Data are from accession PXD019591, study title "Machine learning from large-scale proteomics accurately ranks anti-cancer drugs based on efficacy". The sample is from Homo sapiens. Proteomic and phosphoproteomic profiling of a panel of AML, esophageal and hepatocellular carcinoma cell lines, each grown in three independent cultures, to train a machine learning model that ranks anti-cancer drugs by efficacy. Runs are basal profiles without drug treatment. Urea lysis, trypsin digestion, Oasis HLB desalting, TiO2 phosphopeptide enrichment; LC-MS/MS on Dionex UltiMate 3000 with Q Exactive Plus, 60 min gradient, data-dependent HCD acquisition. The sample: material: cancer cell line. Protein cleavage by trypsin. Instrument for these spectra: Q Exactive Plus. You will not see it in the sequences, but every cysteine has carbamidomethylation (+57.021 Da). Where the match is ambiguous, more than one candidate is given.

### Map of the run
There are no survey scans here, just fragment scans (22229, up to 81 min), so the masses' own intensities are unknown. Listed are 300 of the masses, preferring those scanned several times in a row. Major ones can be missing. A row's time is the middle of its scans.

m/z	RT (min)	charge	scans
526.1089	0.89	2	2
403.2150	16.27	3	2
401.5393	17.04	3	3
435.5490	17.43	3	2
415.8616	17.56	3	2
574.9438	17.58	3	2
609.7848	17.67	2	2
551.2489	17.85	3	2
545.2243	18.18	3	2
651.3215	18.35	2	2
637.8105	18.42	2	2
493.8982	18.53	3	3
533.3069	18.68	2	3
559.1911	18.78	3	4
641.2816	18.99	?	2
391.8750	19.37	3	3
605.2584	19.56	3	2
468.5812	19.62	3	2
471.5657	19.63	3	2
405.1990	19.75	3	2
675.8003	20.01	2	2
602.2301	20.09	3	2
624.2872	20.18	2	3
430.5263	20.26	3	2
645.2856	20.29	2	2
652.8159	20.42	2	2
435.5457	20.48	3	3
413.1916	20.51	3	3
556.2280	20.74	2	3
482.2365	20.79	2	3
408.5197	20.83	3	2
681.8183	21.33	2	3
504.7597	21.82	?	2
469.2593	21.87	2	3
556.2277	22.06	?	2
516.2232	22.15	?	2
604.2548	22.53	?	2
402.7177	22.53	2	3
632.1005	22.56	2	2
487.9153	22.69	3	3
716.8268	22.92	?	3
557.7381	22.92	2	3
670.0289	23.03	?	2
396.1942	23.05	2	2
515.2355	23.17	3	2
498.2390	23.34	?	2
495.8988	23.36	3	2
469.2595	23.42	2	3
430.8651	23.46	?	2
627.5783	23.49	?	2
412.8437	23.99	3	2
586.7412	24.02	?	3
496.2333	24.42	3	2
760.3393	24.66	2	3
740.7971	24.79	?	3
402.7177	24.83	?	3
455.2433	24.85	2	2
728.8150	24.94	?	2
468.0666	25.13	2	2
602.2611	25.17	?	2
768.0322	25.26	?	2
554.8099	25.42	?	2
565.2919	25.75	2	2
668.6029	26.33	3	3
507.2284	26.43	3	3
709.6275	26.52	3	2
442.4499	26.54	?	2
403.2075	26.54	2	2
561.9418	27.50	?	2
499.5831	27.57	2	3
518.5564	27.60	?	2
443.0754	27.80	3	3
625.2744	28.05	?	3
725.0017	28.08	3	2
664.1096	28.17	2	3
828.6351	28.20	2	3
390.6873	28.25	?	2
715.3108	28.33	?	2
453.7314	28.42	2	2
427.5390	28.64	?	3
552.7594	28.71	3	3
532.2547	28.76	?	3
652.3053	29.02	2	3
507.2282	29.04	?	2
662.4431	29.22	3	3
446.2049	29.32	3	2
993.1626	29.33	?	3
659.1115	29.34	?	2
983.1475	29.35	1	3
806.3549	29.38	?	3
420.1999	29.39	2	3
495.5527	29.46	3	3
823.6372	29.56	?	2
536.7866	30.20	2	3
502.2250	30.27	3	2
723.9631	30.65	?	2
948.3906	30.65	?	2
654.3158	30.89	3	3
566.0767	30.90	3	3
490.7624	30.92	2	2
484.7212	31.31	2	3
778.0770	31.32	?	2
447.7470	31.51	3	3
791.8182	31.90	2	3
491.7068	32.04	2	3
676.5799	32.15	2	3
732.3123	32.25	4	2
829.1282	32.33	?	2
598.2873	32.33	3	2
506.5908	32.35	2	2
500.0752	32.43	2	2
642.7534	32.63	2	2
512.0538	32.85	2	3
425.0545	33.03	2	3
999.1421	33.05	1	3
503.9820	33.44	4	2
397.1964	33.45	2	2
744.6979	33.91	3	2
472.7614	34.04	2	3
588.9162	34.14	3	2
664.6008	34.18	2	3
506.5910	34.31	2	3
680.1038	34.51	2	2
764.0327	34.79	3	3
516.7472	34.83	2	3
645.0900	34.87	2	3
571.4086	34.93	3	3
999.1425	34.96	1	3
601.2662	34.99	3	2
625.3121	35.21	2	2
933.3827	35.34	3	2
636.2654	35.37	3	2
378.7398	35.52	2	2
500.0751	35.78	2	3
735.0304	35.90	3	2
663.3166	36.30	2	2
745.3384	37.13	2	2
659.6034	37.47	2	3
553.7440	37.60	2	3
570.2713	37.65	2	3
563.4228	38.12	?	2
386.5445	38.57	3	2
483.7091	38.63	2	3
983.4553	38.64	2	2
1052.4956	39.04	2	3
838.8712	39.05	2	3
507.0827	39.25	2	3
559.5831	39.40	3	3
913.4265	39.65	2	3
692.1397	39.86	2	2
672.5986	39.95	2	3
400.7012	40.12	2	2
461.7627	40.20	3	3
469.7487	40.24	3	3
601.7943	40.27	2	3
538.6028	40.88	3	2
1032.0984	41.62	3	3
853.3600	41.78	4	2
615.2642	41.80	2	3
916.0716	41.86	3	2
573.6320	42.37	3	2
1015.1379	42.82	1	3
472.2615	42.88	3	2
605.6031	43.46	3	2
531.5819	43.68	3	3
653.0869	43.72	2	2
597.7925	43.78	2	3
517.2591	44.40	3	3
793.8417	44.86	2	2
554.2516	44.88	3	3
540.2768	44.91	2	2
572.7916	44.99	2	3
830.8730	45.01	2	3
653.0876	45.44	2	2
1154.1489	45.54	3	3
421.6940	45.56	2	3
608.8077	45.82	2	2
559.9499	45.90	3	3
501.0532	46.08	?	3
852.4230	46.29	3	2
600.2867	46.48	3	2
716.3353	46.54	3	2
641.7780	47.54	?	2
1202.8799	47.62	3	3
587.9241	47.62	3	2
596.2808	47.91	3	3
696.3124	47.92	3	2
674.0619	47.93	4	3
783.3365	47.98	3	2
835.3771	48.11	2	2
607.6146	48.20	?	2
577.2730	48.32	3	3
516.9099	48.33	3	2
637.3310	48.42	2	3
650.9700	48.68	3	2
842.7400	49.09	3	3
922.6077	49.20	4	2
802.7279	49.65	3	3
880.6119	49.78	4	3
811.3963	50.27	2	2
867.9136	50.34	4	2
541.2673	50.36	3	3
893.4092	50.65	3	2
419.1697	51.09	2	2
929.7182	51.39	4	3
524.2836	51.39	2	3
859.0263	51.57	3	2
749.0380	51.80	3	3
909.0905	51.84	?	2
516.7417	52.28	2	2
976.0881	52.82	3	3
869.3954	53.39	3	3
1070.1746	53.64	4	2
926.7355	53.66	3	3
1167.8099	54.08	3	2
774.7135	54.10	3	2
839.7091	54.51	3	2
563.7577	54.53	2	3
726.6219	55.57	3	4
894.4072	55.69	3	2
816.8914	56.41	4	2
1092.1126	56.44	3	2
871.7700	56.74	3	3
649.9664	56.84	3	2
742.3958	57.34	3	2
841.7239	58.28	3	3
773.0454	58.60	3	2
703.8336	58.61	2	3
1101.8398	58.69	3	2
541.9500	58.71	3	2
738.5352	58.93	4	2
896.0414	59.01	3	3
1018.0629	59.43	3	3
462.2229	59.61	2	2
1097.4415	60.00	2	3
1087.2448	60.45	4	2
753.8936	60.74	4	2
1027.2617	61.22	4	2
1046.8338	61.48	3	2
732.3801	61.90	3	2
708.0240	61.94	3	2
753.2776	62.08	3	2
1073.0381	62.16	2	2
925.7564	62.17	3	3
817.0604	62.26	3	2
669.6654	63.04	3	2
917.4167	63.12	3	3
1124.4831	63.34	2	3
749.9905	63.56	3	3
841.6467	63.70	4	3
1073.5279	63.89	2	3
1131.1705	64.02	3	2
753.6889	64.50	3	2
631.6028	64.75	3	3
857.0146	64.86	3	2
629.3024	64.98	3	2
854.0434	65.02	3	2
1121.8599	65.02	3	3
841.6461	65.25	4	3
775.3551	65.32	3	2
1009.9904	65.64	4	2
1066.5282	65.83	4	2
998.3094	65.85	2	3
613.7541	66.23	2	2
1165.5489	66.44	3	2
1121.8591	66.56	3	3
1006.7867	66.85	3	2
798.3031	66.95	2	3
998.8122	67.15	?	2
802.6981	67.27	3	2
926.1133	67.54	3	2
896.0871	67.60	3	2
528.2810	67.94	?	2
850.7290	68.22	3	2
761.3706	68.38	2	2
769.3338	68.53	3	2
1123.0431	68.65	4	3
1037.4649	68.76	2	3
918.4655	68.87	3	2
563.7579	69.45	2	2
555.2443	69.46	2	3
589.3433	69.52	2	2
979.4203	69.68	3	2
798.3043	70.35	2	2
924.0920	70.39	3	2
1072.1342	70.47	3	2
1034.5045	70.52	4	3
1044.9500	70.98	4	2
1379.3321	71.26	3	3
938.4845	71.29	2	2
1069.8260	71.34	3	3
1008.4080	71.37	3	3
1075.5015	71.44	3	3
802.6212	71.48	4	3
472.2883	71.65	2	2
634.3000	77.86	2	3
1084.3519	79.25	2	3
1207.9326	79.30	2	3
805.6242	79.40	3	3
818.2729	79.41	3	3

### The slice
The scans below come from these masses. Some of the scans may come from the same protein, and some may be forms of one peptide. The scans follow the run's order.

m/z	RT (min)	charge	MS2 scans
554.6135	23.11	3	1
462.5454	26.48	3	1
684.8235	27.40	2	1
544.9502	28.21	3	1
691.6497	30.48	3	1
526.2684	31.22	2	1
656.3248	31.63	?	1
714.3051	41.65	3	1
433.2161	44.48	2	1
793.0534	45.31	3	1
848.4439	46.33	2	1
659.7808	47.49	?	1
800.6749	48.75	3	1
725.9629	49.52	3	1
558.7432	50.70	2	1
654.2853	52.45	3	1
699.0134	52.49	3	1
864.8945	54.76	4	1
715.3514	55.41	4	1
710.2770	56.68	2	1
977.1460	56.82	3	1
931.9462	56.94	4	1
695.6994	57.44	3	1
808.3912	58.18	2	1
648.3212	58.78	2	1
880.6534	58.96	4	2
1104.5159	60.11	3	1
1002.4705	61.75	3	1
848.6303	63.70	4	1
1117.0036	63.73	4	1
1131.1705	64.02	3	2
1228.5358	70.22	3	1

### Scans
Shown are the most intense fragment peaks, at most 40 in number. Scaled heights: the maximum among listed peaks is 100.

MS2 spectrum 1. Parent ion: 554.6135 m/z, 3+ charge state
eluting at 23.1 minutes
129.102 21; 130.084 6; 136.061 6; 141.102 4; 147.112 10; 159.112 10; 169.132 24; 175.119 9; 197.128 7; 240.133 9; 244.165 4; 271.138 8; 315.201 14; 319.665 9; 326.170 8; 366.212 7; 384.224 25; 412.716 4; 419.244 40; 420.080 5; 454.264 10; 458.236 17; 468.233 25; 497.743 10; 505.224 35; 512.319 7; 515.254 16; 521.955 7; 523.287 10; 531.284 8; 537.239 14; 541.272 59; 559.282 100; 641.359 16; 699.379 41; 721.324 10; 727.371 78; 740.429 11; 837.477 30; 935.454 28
Peptide: no peptide assigned

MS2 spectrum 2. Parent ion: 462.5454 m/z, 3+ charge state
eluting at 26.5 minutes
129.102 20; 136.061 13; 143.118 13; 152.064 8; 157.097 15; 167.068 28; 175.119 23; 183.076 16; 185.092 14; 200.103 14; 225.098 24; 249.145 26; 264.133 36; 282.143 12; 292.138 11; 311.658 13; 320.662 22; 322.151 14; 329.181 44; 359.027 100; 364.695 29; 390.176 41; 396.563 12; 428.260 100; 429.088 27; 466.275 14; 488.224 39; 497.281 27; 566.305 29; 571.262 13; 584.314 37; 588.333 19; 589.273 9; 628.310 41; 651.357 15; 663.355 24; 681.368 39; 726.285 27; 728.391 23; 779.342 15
Peptide: unidentified

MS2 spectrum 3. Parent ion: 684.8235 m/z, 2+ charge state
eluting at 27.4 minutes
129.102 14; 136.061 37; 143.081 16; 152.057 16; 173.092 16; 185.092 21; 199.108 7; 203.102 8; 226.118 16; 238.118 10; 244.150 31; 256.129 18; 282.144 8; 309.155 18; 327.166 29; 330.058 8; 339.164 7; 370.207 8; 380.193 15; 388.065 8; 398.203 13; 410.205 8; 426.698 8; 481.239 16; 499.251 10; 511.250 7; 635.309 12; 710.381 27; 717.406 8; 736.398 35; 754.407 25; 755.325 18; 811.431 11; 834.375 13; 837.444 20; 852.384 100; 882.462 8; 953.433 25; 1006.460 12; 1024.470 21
Peptide: AATTATPAATTS[+79.9663]PK (toss-up, 60%); or AATTATPAATT[+79.9663]SPK (long shot, 15%); or AATTATPAAT[+79.9663]TSPK (long shot, 15%)
The fragments leave the site open.
From: Ras-responsive element-binding protein 1 (RREB1, Q92766)
Peak assignments, assuming the first:
y7: 755.325
y8: 852.384
y8++: 426.698
y9: 953.433
y10: 1024.470
b2: 143.081
y1-H2O: 129.102
y8-H3PO4: 754.407
y8-H2O: 834.375
y10-H2O: 1006.460
b3-H2O: 226.118
b4-H2O: 327.166
b5-H2O: 398.203
b6-H2O: 499.251
int(AT): 173.092
int(TT-H2O): 185.092
int(TP): 199.108
int(TT): 203.102

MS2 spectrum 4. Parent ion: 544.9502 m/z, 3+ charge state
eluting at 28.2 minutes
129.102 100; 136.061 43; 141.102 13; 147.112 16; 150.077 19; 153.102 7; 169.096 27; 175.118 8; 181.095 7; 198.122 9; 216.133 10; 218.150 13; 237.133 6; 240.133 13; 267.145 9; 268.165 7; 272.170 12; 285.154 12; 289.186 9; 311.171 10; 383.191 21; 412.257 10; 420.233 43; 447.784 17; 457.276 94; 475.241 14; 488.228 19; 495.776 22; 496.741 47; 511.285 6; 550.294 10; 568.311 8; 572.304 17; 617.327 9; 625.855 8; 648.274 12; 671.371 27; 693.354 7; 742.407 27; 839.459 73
Peptide: KSS[+79.9663]PSVKPAVDPAAAK (very likely, 95%)
From: Anamorsin (CIAPIN1, Q6FI81)
Peak assignments:
y1: 147.112
y2: 218.150
y3: 289.186
y5: 457.276
y6: 572.304
y7: 671.371
y8: 742.407
y9: 839.459
y9++: 420.233
y13++: 625.855
b2: 216.133
y1-H2O: 129.102
b2-H2O: 198.122
b3-H3PO4: 285.154
b6-H3PO4: 568.311
b6-H2O: 648.274
int(PA-CO): 141.102
int(PA): 169.096
int(PAA): 240.133
int(PAV): 268.165
int(PAAA): 311.171
int(PAVD): 383.191
int(PSVK): 412.257

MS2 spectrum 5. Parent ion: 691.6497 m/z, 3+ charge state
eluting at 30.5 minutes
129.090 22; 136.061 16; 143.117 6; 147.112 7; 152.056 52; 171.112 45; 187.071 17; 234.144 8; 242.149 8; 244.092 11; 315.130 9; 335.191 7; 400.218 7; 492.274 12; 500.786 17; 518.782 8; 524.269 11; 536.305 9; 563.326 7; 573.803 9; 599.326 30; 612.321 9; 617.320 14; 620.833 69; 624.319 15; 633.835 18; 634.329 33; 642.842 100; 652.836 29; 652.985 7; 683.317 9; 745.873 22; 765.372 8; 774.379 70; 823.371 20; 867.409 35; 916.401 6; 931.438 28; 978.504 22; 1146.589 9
Peptide: LGAGEGGEASVS[+79.9663]PEKTSTTSK (near certain, 99%)
From: Treacle protein (TCOF1, Q13428)
Peak assignments:
y1: 147.112
y2: 234.144
y3: 335.191
y6: 624.319
y9: 978.504
y16++: 823.371
y18++: 916.401
b2: 171.112
b3: 242.149
y10-H3PO4++: 524.269
y11-H3PO4: 1146.589
y11-H3PO4++: 573.803
y12-H3PO4++: 617.320
y13-H3PO4++: 652.836
y15-H3PO4++: 745.873
y16-H3PO4++: 774.379
y18-H3PO4++: 867.409
y20-H3PO4++: 931.438
a2: 143.117
int(GE): 187.071
int(GEG): 244.092
int(GAGE): 315.130

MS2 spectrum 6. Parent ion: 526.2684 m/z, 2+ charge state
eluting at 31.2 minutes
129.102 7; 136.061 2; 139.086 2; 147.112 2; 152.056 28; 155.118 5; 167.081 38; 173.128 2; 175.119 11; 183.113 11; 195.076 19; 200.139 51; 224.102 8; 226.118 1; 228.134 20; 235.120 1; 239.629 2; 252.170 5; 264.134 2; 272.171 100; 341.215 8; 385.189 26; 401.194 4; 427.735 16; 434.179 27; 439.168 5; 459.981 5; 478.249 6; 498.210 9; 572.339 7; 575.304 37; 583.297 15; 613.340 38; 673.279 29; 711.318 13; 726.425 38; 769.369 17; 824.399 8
Peptide: NLLSGKS[+79.9663]PR (near certain, 98%)
From: Treacle protein (TCOF1, Q13428)
Peak assignments:
y1: 175.119
y2: 272.171
y3: 439.168
y6: 711.318
y7: 824.399
b2: 228.134
b3: 341.215
y6-H3PO4: 613.340
y7-H3PO4: 726.425
a2: 200.139

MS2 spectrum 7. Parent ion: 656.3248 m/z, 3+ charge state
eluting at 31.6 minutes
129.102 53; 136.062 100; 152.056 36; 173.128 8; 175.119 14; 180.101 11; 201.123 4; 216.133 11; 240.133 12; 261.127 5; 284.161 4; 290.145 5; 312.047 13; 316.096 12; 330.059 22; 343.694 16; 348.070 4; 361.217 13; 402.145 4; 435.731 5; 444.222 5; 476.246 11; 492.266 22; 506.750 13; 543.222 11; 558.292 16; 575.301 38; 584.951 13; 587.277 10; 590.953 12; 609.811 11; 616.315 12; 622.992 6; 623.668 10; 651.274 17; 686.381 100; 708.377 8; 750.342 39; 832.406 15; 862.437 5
Peptide: KQQS[+79.9663]IAGSADSKPIDVSR (very likely, 85%)
From: Aminoacyl tRNA synthase complex-interacting multifunctional protein 1 (AIMP1, Q12904)
Peak assignments:
y1: 175.119
y3: 361.217
y4: 476.246
y6: 686.381
y6++: 343.694
y12++: 616.315
y14++: 708.377
b2-NH3: 240.133
p-H3PO4+++: 623.668

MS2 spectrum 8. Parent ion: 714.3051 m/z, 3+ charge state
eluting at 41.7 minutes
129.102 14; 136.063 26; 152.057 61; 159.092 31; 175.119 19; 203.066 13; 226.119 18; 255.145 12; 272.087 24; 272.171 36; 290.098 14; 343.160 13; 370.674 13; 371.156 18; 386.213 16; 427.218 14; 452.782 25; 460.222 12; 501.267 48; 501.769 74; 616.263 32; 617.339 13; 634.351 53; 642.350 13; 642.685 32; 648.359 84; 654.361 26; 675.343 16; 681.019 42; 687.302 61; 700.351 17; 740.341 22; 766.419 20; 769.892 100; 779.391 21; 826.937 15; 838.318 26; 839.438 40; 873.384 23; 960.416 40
Peptide: RGSAS[+79.9663]QGNLTESWADDNPR (toss-up, 60%); or RGS[+79.9663]ASQGNLTESWADDNPR (toss-up, 40%)
The fragments leave the site open.
From: Sialic acid-binding Ig-like lectin 7 (SIGLEC7, Q9Y286)
Peak assignments, assuming the first:
y1: 175.119
y2: 272.171
y3: 386.213
y5: 616.263
y6: 687.302
y7: 873.384
y8: 960.416
b8: 838.318
y2-NH3: 255.145
b8-H3PO4: 740.341
b8-H3PO4++: 370.674
b9-H3PO4++: 427.218
Imm-W: 159.092

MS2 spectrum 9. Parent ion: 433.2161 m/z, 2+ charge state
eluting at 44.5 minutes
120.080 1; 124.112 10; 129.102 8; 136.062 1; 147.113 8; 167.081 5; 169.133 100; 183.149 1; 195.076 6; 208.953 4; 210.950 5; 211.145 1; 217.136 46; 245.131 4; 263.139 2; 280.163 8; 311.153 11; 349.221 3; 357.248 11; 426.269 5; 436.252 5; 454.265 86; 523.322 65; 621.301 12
Peptide: LMPS[+79.9663]PLK (very likely, 95%)
From: Kinesin-like protein KIF18A (KIF18A, Q8NI77)
Peak assignments:
y1: 147.113
y3: 357.248
y5: 621.301
y5++: 311.153
b2: 245.131
y1-H2O: 129.102
y4-H3PO4: 426.269
y5-H3PO4: 523.322
a2: 217.136

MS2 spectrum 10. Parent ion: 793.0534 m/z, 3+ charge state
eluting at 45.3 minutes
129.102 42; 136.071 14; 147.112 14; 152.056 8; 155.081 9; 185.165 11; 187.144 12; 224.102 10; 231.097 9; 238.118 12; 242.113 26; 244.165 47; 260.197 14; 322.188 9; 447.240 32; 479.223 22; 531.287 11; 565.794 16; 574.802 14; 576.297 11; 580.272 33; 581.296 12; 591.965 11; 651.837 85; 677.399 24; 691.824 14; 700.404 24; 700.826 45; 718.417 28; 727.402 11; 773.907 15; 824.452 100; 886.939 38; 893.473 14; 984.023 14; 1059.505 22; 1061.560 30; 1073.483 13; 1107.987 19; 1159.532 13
Peptide: no confident match

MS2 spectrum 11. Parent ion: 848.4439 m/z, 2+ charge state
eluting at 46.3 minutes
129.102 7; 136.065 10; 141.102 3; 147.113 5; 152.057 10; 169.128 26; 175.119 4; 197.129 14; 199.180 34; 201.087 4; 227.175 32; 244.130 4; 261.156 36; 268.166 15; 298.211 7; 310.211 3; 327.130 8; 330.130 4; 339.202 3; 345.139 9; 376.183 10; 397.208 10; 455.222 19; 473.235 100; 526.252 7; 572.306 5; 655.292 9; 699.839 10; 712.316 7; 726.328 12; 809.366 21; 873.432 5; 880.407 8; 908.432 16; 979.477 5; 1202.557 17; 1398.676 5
Peptide: IIAS[+79.9663]LNQQVAFGINK (toss-up, 55%)
From: E3 ubiquitin-protein ligase DZIP3 (DZIP3, Q86Y13), if the peptide is right
Peak assignments:
y1: 147.113
y2: 261.156
y12: 1398.676
y12++: 699.839
b2: 227.175
b3: 298.211
y1-H2O: 129.102
y2-NH3: 244.130
a2: 199.180

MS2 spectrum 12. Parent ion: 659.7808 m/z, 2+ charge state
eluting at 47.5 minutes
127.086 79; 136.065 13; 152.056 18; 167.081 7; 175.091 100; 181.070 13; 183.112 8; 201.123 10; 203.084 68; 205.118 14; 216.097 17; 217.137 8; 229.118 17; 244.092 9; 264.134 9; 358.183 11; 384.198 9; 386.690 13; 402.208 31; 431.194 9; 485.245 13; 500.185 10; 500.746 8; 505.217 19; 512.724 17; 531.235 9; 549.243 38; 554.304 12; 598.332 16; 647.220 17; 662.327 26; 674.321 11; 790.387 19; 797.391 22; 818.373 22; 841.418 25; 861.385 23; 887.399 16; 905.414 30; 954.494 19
Peptide: AMLDQLM[+15.9949]GTS[+79.9663]R (likely, 75%); or AMLDQLM[+15.9949]GT[+79.9663]SR (long shot, 20%)
The fragments leave the site open.
From: Putative RNA-binding protein Luc7-like 2 (LUC7L2, Q9Y383)
Peak assignments, assuming the first:
y4: 500.185
y5: 647.220
b2: 203.084
b4: 431.194
y4-H3PO4: 402.208
y5-H3PO4: 549.243
y6-H3PO4: 662.327
y7-H3PO4: 790.387
y8-H3PO4: 905.414
a2: 175.091
int(LD-CO): 201.123
int(DQ-CO): 216.097
int(LD): 229.118
int(DQ): 244.092

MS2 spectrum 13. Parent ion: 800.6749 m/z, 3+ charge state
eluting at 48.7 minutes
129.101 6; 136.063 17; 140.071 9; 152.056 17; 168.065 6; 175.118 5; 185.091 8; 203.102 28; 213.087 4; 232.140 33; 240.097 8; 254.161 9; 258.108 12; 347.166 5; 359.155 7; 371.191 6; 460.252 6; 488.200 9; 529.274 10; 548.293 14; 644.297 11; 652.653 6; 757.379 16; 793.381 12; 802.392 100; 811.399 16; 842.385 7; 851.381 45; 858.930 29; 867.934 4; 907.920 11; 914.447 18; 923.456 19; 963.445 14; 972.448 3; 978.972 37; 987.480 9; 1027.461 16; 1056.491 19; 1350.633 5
Peptide: TEQELPRPQS[+79.9663]PSDLDS[+79.9663]LDGR (near certain, 98%)
From: Atrophin-1 (ATN1, P54259)
Peak assignments:
y1: 175.118
y2: 232.140
y3: 347.166
y4: 460.252
b3: 359.155
b4: 488.200
y5-H3PO4: 529.274
y6-H3PO4: 644.297
y7-H3PO4: 757.379
y10-H3PO4: 1056.491
y15-H3PO4++: 851.381
y16-H3PO4++: 907.920
y17-H3PO4++: 972.448
b2-H2O: 213.087
a2: 203.102
int(QEL): 371.191

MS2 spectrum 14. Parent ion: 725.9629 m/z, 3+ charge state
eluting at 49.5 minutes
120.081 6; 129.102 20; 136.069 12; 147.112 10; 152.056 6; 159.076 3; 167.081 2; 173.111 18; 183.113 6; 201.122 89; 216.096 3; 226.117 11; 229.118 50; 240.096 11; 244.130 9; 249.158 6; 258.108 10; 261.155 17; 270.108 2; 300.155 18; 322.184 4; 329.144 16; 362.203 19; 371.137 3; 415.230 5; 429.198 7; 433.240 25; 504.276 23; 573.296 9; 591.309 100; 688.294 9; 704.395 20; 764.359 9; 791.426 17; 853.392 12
Peptide: DLAEQMANDS[+79.9663]DDSISAATNK (near certain, 98%)
From: Double-strand break repair protein MRE11 (MRE11, P49959)
Peak assignments:
y1: 147.112
y2: 261.155
y3: 362.203
y4: 433.240
y5: 504.276
y6: 591.309
y7: 704.395
y8: 791.426
b2: 229.118
b3: 300.155
b4: 429.198
b6: 688.294
y1-H2O: 129.102
y2-NH3: 244.130
y4-H2O: 415.230
y6-H2O: 573.296
a2: 201.122
int(SA): 159.076
int(TN): 216.096
int(EQ-H2O): 240.096
int(EQ): 258.108
int(AEQ): 329.144

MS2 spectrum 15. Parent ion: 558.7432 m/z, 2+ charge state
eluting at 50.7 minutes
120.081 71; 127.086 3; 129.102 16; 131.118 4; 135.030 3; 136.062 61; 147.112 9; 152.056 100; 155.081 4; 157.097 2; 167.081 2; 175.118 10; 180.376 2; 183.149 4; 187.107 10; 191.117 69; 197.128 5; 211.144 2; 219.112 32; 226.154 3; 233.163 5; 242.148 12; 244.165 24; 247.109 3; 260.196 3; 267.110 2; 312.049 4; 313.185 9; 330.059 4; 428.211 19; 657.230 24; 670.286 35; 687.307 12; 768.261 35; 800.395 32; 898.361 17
Peptide: AFLQMDS[+79.9663]PK (near certain, 99%)
From: Serine/threonine-protein kinase Sgk3 (SGK3, Q96BR1)
Peak assignments:
y1: 147.112
y2: 244.165
y5: 657.230
y7: 898.361
b2: 219.112
y1-H2O: 129.102
y2-H2O: 226.154
y3-H3PO4: 313.185
y4-H3PO4: 428.211
y6-H3PO4: 687.307
y6-NH3: 768.261
y7-H3PO4: 800.395
a2: 191.117
int(LQ): 242.148
Imm-F: 120.081

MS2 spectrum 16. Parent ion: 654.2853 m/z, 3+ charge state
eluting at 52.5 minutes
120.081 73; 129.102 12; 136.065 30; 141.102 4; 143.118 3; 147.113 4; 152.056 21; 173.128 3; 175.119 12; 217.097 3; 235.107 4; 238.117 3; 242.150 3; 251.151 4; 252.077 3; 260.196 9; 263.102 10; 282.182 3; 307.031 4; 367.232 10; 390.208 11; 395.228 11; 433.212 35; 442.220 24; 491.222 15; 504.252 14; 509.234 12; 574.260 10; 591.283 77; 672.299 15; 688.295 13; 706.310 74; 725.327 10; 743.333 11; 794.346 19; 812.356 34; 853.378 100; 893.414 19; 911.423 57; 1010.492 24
Peptide: EELHYAS[+79.9663]VVFDSNTNR (near certain, 99%)
From: CMRF35-like molecule 8 (CD300A, Q9UGN4)
Peak assignments:
y1: 175.119
y3: 390.208
y4: 504.252
y5: 591.283
y6: 706.310
y7: 853.378
b4: 509.234
b5: 672.299
b6: 743.333
y5-NH3: 574.260
y6-H2O: 688.295
b4-H2O: 491.222
b6-H2O: 725.327
b7-H3PO4: 812.356
b8-H3PO4: 911.423
b9-H3PO4: 1010.492
int(YA): 235.107
int(LH): 251.151
int(FD): 263.102
Imm-F: 120.081

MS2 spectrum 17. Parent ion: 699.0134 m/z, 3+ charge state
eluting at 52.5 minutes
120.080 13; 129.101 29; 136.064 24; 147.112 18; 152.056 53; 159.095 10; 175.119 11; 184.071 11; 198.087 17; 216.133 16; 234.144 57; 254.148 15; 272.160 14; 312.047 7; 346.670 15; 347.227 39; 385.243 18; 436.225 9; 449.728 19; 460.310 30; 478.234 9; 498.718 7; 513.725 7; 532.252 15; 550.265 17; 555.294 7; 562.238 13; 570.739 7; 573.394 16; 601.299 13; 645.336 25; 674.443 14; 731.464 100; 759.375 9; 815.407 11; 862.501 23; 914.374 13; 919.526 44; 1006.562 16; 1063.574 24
Peptide: QLTHS[+79.9663]LGGGTGSGMGTLLISK (likely, 70%); or QLT[+79.9663]HSLGGGTGSGMGTLLISK (long shot, 20%)
The fragments leave the site open.
From: Tubulin beta chain (TUBB, P07437) (or a close relative)
Peak assignments, assuming the first:
y1: 147.112
y2: 234.144
y3: 347.227
y4: 460.310
y5: 573.394
y6: 674.443
y7: 731.464
y8: 862.501
y9: 919.526
y10: 1006.562
y11: 1063.574
y1-H2O: 129.101
y2-H2O: 216.133
b9-NH3: 914.374
int(GTL-H2O): 254.148
int(GTL): 272.160
int(GTLL): 385.243

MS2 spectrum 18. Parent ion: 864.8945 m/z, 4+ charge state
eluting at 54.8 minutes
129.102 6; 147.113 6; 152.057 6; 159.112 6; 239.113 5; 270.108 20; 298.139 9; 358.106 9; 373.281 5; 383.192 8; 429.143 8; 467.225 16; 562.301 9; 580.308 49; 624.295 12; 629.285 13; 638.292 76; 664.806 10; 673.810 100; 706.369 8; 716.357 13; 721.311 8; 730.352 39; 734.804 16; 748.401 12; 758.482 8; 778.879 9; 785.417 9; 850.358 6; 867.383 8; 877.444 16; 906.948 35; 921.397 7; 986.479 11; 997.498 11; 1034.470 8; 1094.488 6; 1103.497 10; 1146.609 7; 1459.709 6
Peptide: HTEVLPAEEENDS[+79.9663]LGADGTHGAGAMESAAGVLIK (very likely, 90%)
From: Enhancer of mRNA-decapping protein 4 (EDC4, Q6P2E9)
Peak assignments:
y1: 147.113
y3: 373.281
y8: 758.482
y12: 1146.609
y15++: 706.369
y17++: 785.417
y20++: 906.948
b2: 239.113
b4: 467.225
b5: 580.308
b7: 748.401
b8: 877.444
y1-H2O: 129.102
b5-H2O: 562.301
b12-H2O++: 673.810
int(PAE): 298.139

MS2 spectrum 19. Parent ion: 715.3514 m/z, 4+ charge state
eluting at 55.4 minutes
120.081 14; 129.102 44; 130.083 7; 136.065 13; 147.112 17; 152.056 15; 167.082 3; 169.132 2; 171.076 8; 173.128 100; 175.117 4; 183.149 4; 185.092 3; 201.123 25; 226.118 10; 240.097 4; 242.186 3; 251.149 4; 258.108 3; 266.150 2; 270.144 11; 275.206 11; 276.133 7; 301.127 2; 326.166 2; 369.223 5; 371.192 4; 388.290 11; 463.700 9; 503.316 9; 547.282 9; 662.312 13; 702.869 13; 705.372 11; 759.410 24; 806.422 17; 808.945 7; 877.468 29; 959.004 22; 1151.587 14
Peptide: SLS[+79.9663]TSGESLYHVLGLDKNATSDDIKK (toss-up, 50%); or SLSTSGES[+79.9663]LYHVLGLDKNATSDDIKK (long shot, 20%); or SLSTS[+79.9663]GESLYHVLGLDKNATSDDIKK (long shot, 15%); or SLST[+79.9663]SGESLYHVLGLDKNATSDDIKK (long shot, 10%)
The fragments leave the site open.
From: DnaJ homolog subfamily C member 5 (DNAJC5, Q9H3Z4)
Peak assignments, assuming the first:
y1: 147.112
y2: 275.206
y3: 388.290
y4: 503.316
y6: 705.372
y7: 806.422
y8: 877.468
y13++: 702.869
y14++: 759.410
y15++: 808.945
y17++: 959.004
b2: 201.123
y1-H2O: 129.102
b3-H3PO4: 270.144
b4-H3PO4: 371.192
a2: 173.128
int(IK): 242.186
int(YH): 301.127

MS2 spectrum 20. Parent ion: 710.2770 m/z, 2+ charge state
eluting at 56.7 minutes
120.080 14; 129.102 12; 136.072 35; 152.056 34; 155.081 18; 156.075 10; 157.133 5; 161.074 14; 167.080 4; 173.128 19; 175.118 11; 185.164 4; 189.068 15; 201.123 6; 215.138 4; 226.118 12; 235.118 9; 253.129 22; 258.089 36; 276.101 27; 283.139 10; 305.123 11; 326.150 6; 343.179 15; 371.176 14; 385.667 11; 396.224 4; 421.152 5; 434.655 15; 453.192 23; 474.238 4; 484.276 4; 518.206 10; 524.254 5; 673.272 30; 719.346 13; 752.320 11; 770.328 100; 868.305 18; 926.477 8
Peptide: GMSIYPGYMS[+79.9663]PH (very likely, 85%)
From: Helicase ARIP4 (RAD54L2, Q9Y4B4)
Peak assignments:
y1: 156.075
y2: 253.129
y7: 868.305
y7++: 434.655
b2: 189.068
b3: 276.101
y2-H2O: 235.118
y4-H3PO4: 453.192
y6-H3PO4: 673.272
y7-H3PO4: 770.328
y7-H3PO4++: 385.667
b3-H2O: 258.089
b4-H2O: 371.176
a2: 161.074
int(PG): 155.081
int(SI-CO): 173.128
int(SI): 201.123

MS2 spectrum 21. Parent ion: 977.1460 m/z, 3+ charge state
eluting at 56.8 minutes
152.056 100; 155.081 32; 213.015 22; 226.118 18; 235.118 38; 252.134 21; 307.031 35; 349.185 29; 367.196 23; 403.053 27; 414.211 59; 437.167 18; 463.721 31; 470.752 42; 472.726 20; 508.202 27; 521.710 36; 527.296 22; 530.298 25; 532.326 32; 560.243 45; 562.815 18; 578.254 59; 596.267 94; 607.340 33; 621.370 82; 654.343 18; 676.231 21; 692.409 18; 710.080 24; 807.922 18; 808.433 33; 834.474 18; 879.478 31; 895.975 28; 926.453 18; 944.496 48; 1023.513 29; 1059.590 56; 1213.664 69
Peptide: EAAS[+79.9663]PGTPGPPPPPPAASGPGPGAAAAPHLLAA (likely, 75%); or EAASPGT[+79.9663]PGPPPPPPAASGPGPGAAAAPHLLAA (long shot, 15%)
The fragments leave the site open.
From: Krueppel-like factor 16 (KLF16, Q9BXK1)
Peak assignments, assuming the first:
y6: 621.370
y7: 692.409
y9: 834.474
y12: 1059.590
y12++: 530.298
y14: 1213.664
y14++: 607.340
y21++: 895.975
y22++: 944.496
b7-H3PO4: 596.267
b7-H2O: 676.231
int(PGA): 226.118
int(PGP): 252.134
int(PGPP): 349.185
int(PHLLA): 532.326

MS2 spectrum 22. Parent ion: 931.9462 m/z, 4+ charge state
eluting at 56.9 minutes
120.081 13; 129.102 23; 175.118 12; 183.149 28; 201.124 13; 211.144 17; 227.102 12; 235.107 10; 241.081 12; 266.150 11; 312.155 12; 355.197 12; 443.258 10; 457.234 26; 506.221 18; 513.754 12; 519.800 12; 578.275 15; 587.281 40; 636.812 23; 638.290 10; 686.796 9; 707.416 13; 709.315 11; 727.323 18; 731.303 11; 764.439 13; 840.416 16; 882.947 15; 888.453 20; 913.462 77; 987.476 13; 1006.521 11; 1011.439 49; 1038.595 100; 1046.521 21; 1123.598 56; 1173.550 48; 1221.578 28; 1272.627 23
Peptide: VGGTKPAGGDFGEVLNSAANASATTTEPLPEKTQES[+79.9663]L (toss-up, 55%); or VGGTKPAGGDFGEVLNSAANASATTTEPLPEKT[+79.9663]QESL (long shot, 5%)
The fragments leave the site open.
From: Tumor protein D52 (TPD52, P55327), if the peptide is right
Peak assignments, assuming the first:
y8: 1011.439
y8++: 506.221
y10: 1221.578
b5: 443.258
b10: 840.416
b11: 987.476
b13: 1173.550
b13++: 587.281
b14: 1272.627
b14++: 636.812
y2-H3PO4: 201.124
y8-H3PO4: 913.462
y8-H3PO4++: 457.234
y10-H3PO4: 1123.598
b12-H2O++: 513.754
b13-H2O++: 578.275
a2: 129.102
int(PL-CO): 183.149
int(PL): 211.144
int(EP): 227.102
int(PEK): 355.197
Imm-F: 120.081

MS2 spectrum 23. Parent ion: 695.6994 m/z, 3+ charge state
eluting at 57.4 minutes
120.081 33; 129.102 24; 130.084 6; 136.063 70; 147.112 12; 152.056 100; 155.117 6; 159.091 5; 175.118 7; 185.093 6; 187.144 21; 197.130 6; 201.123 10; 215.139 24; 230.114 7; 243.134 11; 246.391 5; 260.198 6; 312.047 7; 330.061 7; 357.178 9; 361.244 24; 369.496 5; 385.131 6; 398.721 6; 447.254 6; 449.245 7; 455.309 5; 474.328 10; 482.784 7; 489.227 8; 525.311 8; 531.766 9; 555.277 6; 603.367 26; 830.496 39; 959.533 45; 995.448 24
Peptide: VSRLS[+79.9663]TSTTIENIEITIK (long shot, 30%); or VS[+79.9663]RLSTSTTIENIEITIK (long shot, 25%); or VSRLSTS[+79.9663]TTIENIEITIK (long shot, 20%); or VSRLST[+79.9663]STTIENIEITIK (long shot, 10%)
The fragments leave the site open.
From: Gamma-adducin (ADD3, Q9UEY8)
Peak assignments, assuming the first:
y1: 147.112
y2: 260.198
y3: 361.244
y4: 474.328
y5: 603.367
y7: 830.496
y8: 959.533
y1-H2O: 129.102
y1-NH3: 130.084
b5-H3PO4: 525.311
b9-H2O: 995.448
int(IEN): 357.178

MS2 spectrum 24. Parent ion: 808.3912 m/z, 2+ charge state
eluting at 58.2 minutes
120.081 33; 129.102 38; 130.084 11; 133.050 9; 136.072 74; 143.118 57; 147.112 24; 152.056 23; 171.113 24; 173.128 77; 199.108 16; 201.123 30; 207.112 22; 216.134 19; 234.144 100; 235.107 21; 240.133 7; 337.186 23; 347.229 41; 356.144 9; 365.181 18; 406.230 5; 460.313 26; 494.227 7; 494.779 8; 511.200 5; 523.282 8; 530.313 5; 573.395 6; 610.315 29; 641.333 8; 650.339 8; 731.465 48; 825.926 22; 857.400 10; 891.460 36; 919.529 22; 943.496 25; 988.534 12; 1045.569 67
Peptide: SLGGGTGS[+79.9663]GMGTLLISK (near certain, 99%)
From: Tubulin beta chain (TUBB, P07437) (or a close relative)
Peak assignments:
y1: 147.112
y2: 234.144
y3: 347.229
y4: 460.313
y5: 573.395
y7: 731.465
y9: 919.529
b2: 201.123
y1-H2O: 129.102
y1-NH3: 130.084
y2-H2O: 216.134
y10-H3PO4++: 494.779
y11-H3PO4: 1045.569
b3-H2O: 240.133
a2: 173.128
int(LG-CO): 143.118
int(LG): 171.113

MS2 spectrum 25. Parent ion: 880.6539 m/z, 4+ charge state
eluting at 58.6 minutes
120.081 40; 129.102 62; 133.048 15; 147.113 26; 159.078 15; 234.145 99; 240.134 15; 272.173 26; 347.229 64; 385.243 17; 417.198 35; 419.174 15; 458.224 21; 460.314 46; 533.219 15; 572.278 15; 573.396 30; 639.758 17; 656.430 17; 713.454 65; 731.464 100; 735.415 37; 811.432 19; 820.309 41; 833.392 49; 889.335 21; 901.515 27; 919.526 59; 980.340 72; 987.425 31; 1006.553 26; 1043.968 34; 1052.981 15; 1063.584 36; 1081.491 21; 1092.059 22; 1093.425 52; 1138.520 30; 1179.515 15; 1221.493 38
Peptide: KEAESCDCLQGFQLT[+79.9663]HSLGGGTGSGMGTLLISK (toss-up, 40%); or KEAESCDCLQGFQLTHS[+79.9663]LGGGTGSGMGTLLISK (long shot, 35%); or KEAESCDCLQGFQLTHSLGGGT[+79.9663]GSGMGTLLISK (long shot, 15%); or KEAESCDCLQGFQLTHSLGGGT[+79.9663]GSGMGTLLLSK (long shot, 5%)
From: Tubulin beta chain (TUBB, P07437) (or a close relative)
Peak assignments, assuming the first:
y1: 147.113
y2: 234.145
y3: 347.229
y4: 460.314
y5: 573.396
y7: 731.464
y9: 919.526
y10: 1006.553
y11: 1063.584
b4: 458.224
b7: 820.309
b8: 980.340
b9: 1093.425
b10: 1221.493
b11++: 639.758
y1-H2O: 129.102
y6-H2O: 656.430
y7-H2O: 713.454
y9-H2O: 901.515
b2-H2O: 240.134
b17-H3PO4++: 987.425
b18-H3PO4++: 1043.968
int(GTLL): 385.243
Imm-F: 120.081

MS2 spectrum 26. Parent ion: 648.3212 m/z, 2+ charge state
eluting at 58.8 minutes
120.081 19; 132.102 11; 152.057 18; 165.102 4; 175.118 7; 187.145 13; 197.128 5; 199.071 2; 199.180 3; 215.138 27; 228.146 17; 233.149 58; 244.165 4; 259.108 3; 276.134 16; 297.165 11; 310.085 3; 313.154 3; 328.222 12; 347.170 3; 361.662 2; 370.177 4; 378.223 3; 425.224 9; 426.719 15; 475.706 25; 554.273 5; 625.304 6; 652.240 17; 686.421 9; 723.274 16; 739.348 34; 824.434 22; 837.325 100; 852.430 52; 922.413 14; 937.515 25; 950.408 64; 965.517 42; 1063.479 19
Peptide: RAS[+79.9663]QEANLLTL (near certain, 99%)
From: Mitotic deacetylase-associated SANT domain protein (MIDEAS, Q6PJG2)
Peak assignments:
y1: 132.102
y2: 233.149
b2: 228.146
b5: 652.240
b6: 723.274
b7: 837.325
b8: 950.408
b8++: 475.706
b9: 1063.479
y2-H2O: 215.138
y3-H2O: 328.222
b3-H3PO4: 297.165
b4-H3PO4: 425.224
b5-H3PO4: 554.273
b6-H3PO4: 625.304
b6-H3PO4++: 313.154
b7-H3PO4: 739.348
b7-H3PO4++: 370.177
b8-H3PO4: 852.430
b8-H3PO4++: 426.719
b9-H3PO4: 965.517
a8: 922.413

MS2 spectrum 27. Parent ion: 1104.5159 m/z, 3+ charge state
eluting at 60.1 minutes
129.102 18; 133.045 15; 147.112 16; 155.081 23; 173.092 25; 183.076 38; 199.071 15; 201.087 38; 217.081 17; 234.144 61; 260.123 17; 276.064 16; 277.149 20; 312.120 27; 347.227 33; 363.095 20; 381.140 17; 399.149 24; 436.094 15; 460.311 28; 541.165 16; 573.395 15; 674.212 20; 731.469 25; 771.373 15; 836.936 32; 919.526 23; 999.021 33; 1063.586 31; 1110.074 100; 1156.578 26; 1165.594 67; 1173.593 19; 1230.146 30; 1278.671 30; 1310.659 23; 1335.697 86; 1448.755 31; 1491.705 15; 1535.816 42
Against scan 24, this peptide measures about 1695.76 Da heavier. Shared peaks include scan 24's y1, y2, y3, y4, y5, y7 and y9.
Peptide: EAESCDCLQGFQLTHSLGGGTGSGMGTLLISK (likely, 65%); or EAESCDCLQGFQLTHSLGGGTGSGMGTLLLSK (long shot, 35%)
I/L variants: identical fragment masses.
From: Tubulin beta chain (TUBB, P07437) (or a close relative)
Peak assignments, assuming the first:
y1: 147.112
y2: 234.144
y3: 347.227
y4: 460.311
y5: 573.395
y7: 731.469
y9: 919.526
y11: 1063.586
y14: 1278.671
y15: 1335.697
y17: 1535.816
y18++: 836.936
y23++: 1110.074
y26++: 1310.659
y29++: 1491.705
b2: 201.087
y1-H2O: 129.102
y21-H2O++: 999.021
y24-NH3++: 1165.594
b2-H2O: 183.076
b3-H2O: 312.120
b4-H2O: 399.149
b6-H2O: 674.212
a2: 173.092
int(ES-H2O): 199.071
int(ES): 217.081
int(CD): 276.064
int(SCD): 363.095
int(CDC): 436.094

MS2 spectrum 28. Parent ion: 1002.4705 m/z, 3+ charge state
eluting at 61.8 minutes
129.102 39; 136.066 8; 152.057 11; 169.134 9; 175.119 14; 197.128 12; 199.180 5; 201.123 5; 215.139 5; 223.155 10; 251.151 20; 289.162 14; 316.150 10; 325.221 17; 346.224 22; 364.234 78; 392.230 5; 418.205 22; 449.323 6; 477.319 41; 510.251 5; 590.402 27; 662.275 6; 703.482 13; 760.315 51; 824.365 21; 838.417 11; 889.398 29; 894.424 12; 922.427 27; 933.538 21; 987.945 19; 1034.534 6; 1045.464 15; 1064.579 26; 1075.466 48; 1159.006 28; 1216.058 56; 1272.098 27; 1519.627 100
Peptide: LLHLLLDDMPVKPYS[+79.9663]DGEGGIEDENR (near certain, 99%)
From: Nuclear pore complex protein Nup205 (NUP205, Q92621)
Peak assignments:
y1: 175.119
y2: 289.162
y3: 418.205
y5: 662.275
y8: 889.398
y10: 1075.466
b3: 364.234
b4: 477.319
b5: 590.402
b6: 703.482
b8: 933.538
b9: 1064.579
y14-H3PO4: 1519.627
y14-H3PO4++: 760.315
y15-H3PO4++: 824.365
y17-H3PO4++: 922.427
y18-H3PO4++: 987.945
y19-H3PO4++: 1045.464
y22-H3PO4++: 1216.058
b3-H2O: 346.224
a2: 199.180
a4: 449.323
int(PV-CO): 169.134
int(PV): 197.128
int(LH-CO): 223.155
int(LH): 251.151
int(PVK): 325.221

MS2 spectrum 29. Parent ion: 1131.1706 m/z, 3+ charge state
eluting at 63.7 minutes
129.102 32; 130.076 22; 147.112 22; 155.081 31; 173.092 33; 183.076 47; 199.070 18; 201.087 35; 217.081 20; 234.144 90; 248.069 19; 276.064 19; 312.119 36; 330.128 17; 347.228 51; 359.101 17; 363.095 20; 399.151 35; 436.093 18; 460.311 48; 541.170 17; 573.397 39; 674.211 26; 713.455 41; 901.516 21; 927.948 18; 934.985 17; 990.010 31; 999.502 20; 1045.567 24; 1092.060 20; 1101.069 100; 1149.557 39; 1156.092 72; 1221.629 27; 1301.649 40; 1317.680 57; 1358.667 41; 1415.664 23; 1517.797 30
Against scan 24, this peptide measures about 1775.72 Da heavier. The peaks in common include scan 24's y1, y2, y3, y4 and y5.
Peptide: EAESCDCLQGFQLTHSLGGGTGSGMGT[+79.9663]LLISK (likely, 65%); or EAESCDCLQGFQLTHSLGGGTGSGMGT[+79.9663]LLLSK (long shot, 35%)
I/L variants: identical fragment masses.
From: Tubulin beta chain (TUBB, P07437) (or a close relative)
Peak assignments, assuming the first:
y1: 147.112
y2: 234.144
y3: 347.228
y4: 460.311
y5: 573.397
y9: 999.502
y15: 1415.664
b2: 201.087
b3: 330.128
y1-H2O: 129.102
y7-H3PO4: 713.455
y9-H3PO4: 901.516
y11-H3PO4: 1045.567
y15-H3PO4: 1317.680
y17-H3PO4: 1517.797
y20-H3PO4++: 934.985
y23-H3PO4++: 1101.069
y25-H3PO4++: 1221.629
y26-H3PO4++: 1301.649
b2-H2O: 183.076
b3-H2O: 312.119
b4-H2O: 399.151
b6-H2O: 674.211
a2: 173.092
int(ES-H2O): 199.070
int(ES): 217.081
int(SC): 248.069
int(CD): 276.064
int(SCD): 363.095
int(CDC): 436.093

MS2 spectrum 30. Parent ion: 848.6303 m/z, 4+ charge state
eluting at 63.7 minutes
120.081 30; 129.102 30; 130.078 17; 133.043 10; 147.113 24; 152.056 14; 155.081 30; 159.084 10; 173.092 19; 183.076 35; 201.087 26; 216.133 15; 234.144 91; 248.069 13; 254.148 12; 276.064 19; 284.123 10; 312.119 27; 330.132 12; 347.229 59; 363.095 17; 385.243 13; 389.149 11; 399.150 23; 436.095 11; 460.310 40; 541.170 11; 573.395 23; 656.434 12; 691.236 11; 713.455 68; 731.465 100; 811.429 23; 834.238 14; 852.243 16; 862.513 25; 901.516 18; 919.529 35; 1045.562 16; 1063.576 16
Peptide: EAESCDCLQGFQLTHS[+79.9663]LGGGTGSGMGTLLISK (toss-up, 40%); or EAESCDCLQGFQLT[+79.9663]HSLGGGTGSGMGTLLISK (long shot, 20%); or EAESCDCLQGFQLTHSLGGGT[+79.9663]GSGMGTLLISK (long shot, 10%); or EAESCDCLQGFQLT[+79.9663]HSLGGGTGSGMGTLLLSK (long shot, 10%)
From: Tubulin beta chain (TUBB, P07437) (or a close relative), if the peptide is right
Peak assignments, assuming the first:
y1: 147.113
y2: 234.144
y3: 347.229
y4: 460.310
y5: 573.395
y7: 731.465
y8: 862.513
y9: 919.529
y11: 1063.576
b2: 201.087
b3: 330.132
b7: 852.243
y1-H2O: 129.102
y2-H2O: 216.133
y6-H2O: 656.434
y7-H2O: 713.455
y9-H2O: 901.516
y11-H2O: 1045.562
b2-H2O: 183.076
b3-H2O: 312.119
b4-H2O: 399.150
b7-H2O: 834.238
a2: 173.092
int(SC): 248.069
int(CD): 276.064
int(SCD): 363.095
int(GTLL): 385.243
int(DCL): 389.149
int(CDC): 436.095
Imm-F: 120.081
Imm-C(cam): 133.043

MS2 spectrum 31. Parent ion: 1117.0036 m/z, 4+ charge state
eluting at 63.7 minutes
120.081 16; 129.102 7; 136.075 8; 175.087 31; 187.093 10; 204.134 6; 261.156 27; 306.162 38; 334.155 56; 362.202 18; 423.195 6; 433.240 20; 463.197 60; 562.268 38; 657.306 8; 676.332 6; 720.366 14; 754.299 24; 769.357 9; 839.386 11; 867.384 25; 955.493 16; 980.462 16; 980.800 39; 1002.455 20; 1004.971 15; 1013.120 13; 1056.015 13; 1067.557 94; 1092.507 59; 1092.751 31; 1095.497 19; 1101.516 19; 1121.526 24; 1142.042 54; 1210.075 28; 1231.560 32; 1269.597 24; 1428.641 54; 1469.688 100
Peptide: FWEVISDEHGIDPTGTYHGDSDLQLDRIS[+79.9663]VYYNEATGGK (likely, 80%); or FWEVISDEHGIDPTGTYHGDS[+79.9663]DLQLDRISVYYNEATGGK (long shot, 5%)
The fragments leave the site open.
From: Tubulin beta chain (TUBB, P07437)
Peak assignments, assuming the first:
y2: 204.134
y3: 261.156
y4: 362.202
y5: 433.240
y7: 676.332
y8: 839.386
y9: 1002.455
y10: 1101.516
y13++: 769.357
y27+++: 1013.120
b2: 334.155
b3: 463.197
b4: 562.268
b11++: 657.306
b12: 1428.641
y1-H2O: 129.102
y13-H3PO4++: 720.366
y19-H3PO4++: 1056.015
y21-H3PO4++: 1142.042
a2: 306.162
p-H3PO4++++: 1092.507
Imm-F: 120.081
Imm-Y: 136.075
p-H3PO4++++ M+1: 1092.751

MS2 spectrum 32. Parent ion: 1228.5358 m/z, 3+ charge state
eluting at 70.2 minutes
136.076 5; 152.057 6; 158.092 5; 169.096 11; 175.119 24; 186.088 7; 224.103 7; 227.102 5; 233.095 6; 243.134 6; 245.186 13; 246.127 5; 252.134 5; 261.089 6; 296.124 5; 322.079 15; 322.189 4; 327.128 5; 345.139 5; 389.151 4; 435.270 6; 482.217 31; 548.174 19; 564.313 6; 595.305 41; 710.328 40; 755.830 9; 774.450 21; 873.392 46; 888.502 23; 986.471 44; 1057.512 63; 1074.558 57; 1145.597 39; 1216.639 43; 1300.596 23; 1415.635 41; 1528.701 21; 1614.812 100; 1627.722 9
Peptide: NAT[+79.9663]LSVHQLVENTDETYCIDNEALYDICFR (toss-up, 45%); or NATLS[+79.9663]VHQLVENTDETYCIDNEALYDICFR (toss-up, 45%)
The fragments leave the site open.
From: Tubulin beta chain (TUBB, P07437) (or a close relative)
Peak assignments, assuming the first:
y1: 175.119
y2: 322.189
y3: 482.217
y4: 595.305
y5: 710.328
y6: 873.392
y7: 986.471
y8: 1057.512
y10: 1300.596
y11: 1415.635
y12: 1528.701
b2: 186.088
a2: 158.092
int(ENT-H2O): 327.128
int(ENT): 345.139
int(CID): 389.151
Imm-Y: 136.076

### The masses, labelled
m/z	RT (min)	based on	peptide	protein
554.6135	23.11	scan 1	not assigned	-
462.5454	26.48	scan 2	not assigned	-
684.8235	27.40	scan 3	AATTATPAATTS[+79.9663]PK (site uncertain)	RREB1
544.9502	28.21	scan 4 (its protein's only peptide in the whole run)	KSS[+79.9663]PSVKPAVDPAAAK	CIAPIN1 (rests on one peptide)
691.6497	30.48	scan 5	LGAGEGGEASVS[+79.9663]PEKTSTTSK	TCOF1
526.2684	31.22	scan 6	NLLSGKS[+79.9663]PR	TCOF1
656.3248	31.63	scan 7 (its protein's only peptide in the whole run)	KQQS[+79.9663]IAGSADSKPIDVSR	AIMP1 (rests on one peptide)
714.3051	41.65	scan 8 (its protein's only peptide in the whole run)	RGSAS[+79.9663]QGNLTESWADDNPR (site uncertain)	SIGLEC7 (rests on one peptide)
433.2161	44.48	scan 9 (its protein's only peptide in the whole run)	LMPS[+79.9663]PLK	KIF18A (rests on one peptide)
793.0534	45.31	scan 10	not assigned	-
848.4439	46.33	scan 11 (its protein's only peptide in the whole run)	IIAS[+79.9663]LNQQVAFGINK (uncertain)	DZIP3, if the peptide is right (rests on one peptide)
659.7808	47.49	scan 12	AMLDQLM[+15.9949]GTS[+79.9663]R (site uncertain)	LUC7L2
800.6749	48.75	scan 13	TEQELPRPQS[+79.9663]PSDLDS[+79.9663]LDGR	ATN1
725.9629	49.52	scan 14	DLAEQMANDS[+79.9663]DDSISAATNK	MRE11
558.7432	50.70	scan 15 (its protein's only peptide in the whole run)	AFLQMDS[+79.9663]PK	SGK3 (rests on one peptide)
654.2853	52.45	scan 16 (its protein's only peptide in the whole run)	EELHYAS[+79.9663]VVFDSNTNR	CD300A (rests on one peptide)
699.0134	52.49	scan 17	QLTHS[+79.9663]LGGGTGSGMGTLLISK (site uncertain)	TUBB (or a close relative)
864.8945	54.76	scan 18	HTEVLPAEEENDS[+79.9663]LGADGTHGAGAMESAAGVLIK	EDC4
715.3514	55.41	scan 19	SLS[+79.9663]TSGESLYHVLGLDKNATSDDIKK (site uncertain)	DNAJC5
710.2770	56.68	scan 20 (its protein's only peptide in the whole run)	GMSIYPGYMS[+79.9663]PH	RAD54L2 (rests on one peptide)
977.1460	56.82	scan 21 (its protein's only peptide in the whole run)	EAAS[+79.9663]PGTPGPPPPPPAASGPGPGAAAAPHLLAA (site uncertain)	KLF16 (rests on one peptide)
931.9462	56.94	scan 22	VGGTKPAGGDFGEVLNSAANASATTTEPLPEKTQES[+79.9663]L (uncertain)	TPD52, if the peptide is right
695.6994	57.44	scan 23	VSRLS[+79.9663]TSTTIENIEITIK (site uncertain)	ADD3
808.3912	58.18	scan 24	SLGGGTGS[+79.9663]GMGTLLISK	TUBB (or a close relative)
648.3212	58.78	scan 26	RAS[+79.9663]QEANLLTL	MIDEAS
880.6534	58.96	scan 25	KEAESCDCLQGFQLT[+79.9663]HSLGGGTGSGMGTLLISK (site uncertain)	TUBB (or a close relative)
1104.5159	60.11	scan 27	EAESCDCLQGFQLTHSLGGGTGSGMGTLLISK (I or L uncertain)	TUBB (or a close relative)
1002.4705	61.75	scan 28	LLHLLLDDMPVKPYS[+79.9663]DGEGGIEDENR	NUP205
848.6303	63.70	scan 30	EAESCDCLQGFQLTHS[+79.9663]LGGGTGSGMGTLLISK (only a guess)	TUBB (or a close relative), if the peptide is right
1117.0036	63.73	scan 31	FWEVISDEHGIDPTGTYHGDSDLQLDRIS[+79.9663]VYYNEATGGK (site uncertain)	TUBB
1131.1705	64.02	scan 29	EAESCDCLQGFQLTHSLGGGTGSGMGT[+79.9663]LLISK (I or L uncertain)	TUBB (or a close relative)
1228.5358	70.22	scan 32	NAT[+79.9663]LSVHQLVENTDETYCIDNEALYDICFR (site uncertain)	TUBB (or a close relative)

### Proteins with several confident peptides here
- Scans 5 and 6: 2 peptides of Treacle protein (TCOF1, Q13428). These scans cover residues 150-158 and 1367-1387 of its 1488 residues.
- Scans 17, 24, 25, 27, 29, 31 and 32: 6 peptides of Tubulin beta chain (TUBB, P07437). These scans cover residues 20-58, 122-154 and 184-213 of its 444 residues. 5 of the peptides could also come from a close relative. Scan 30 may belong here too.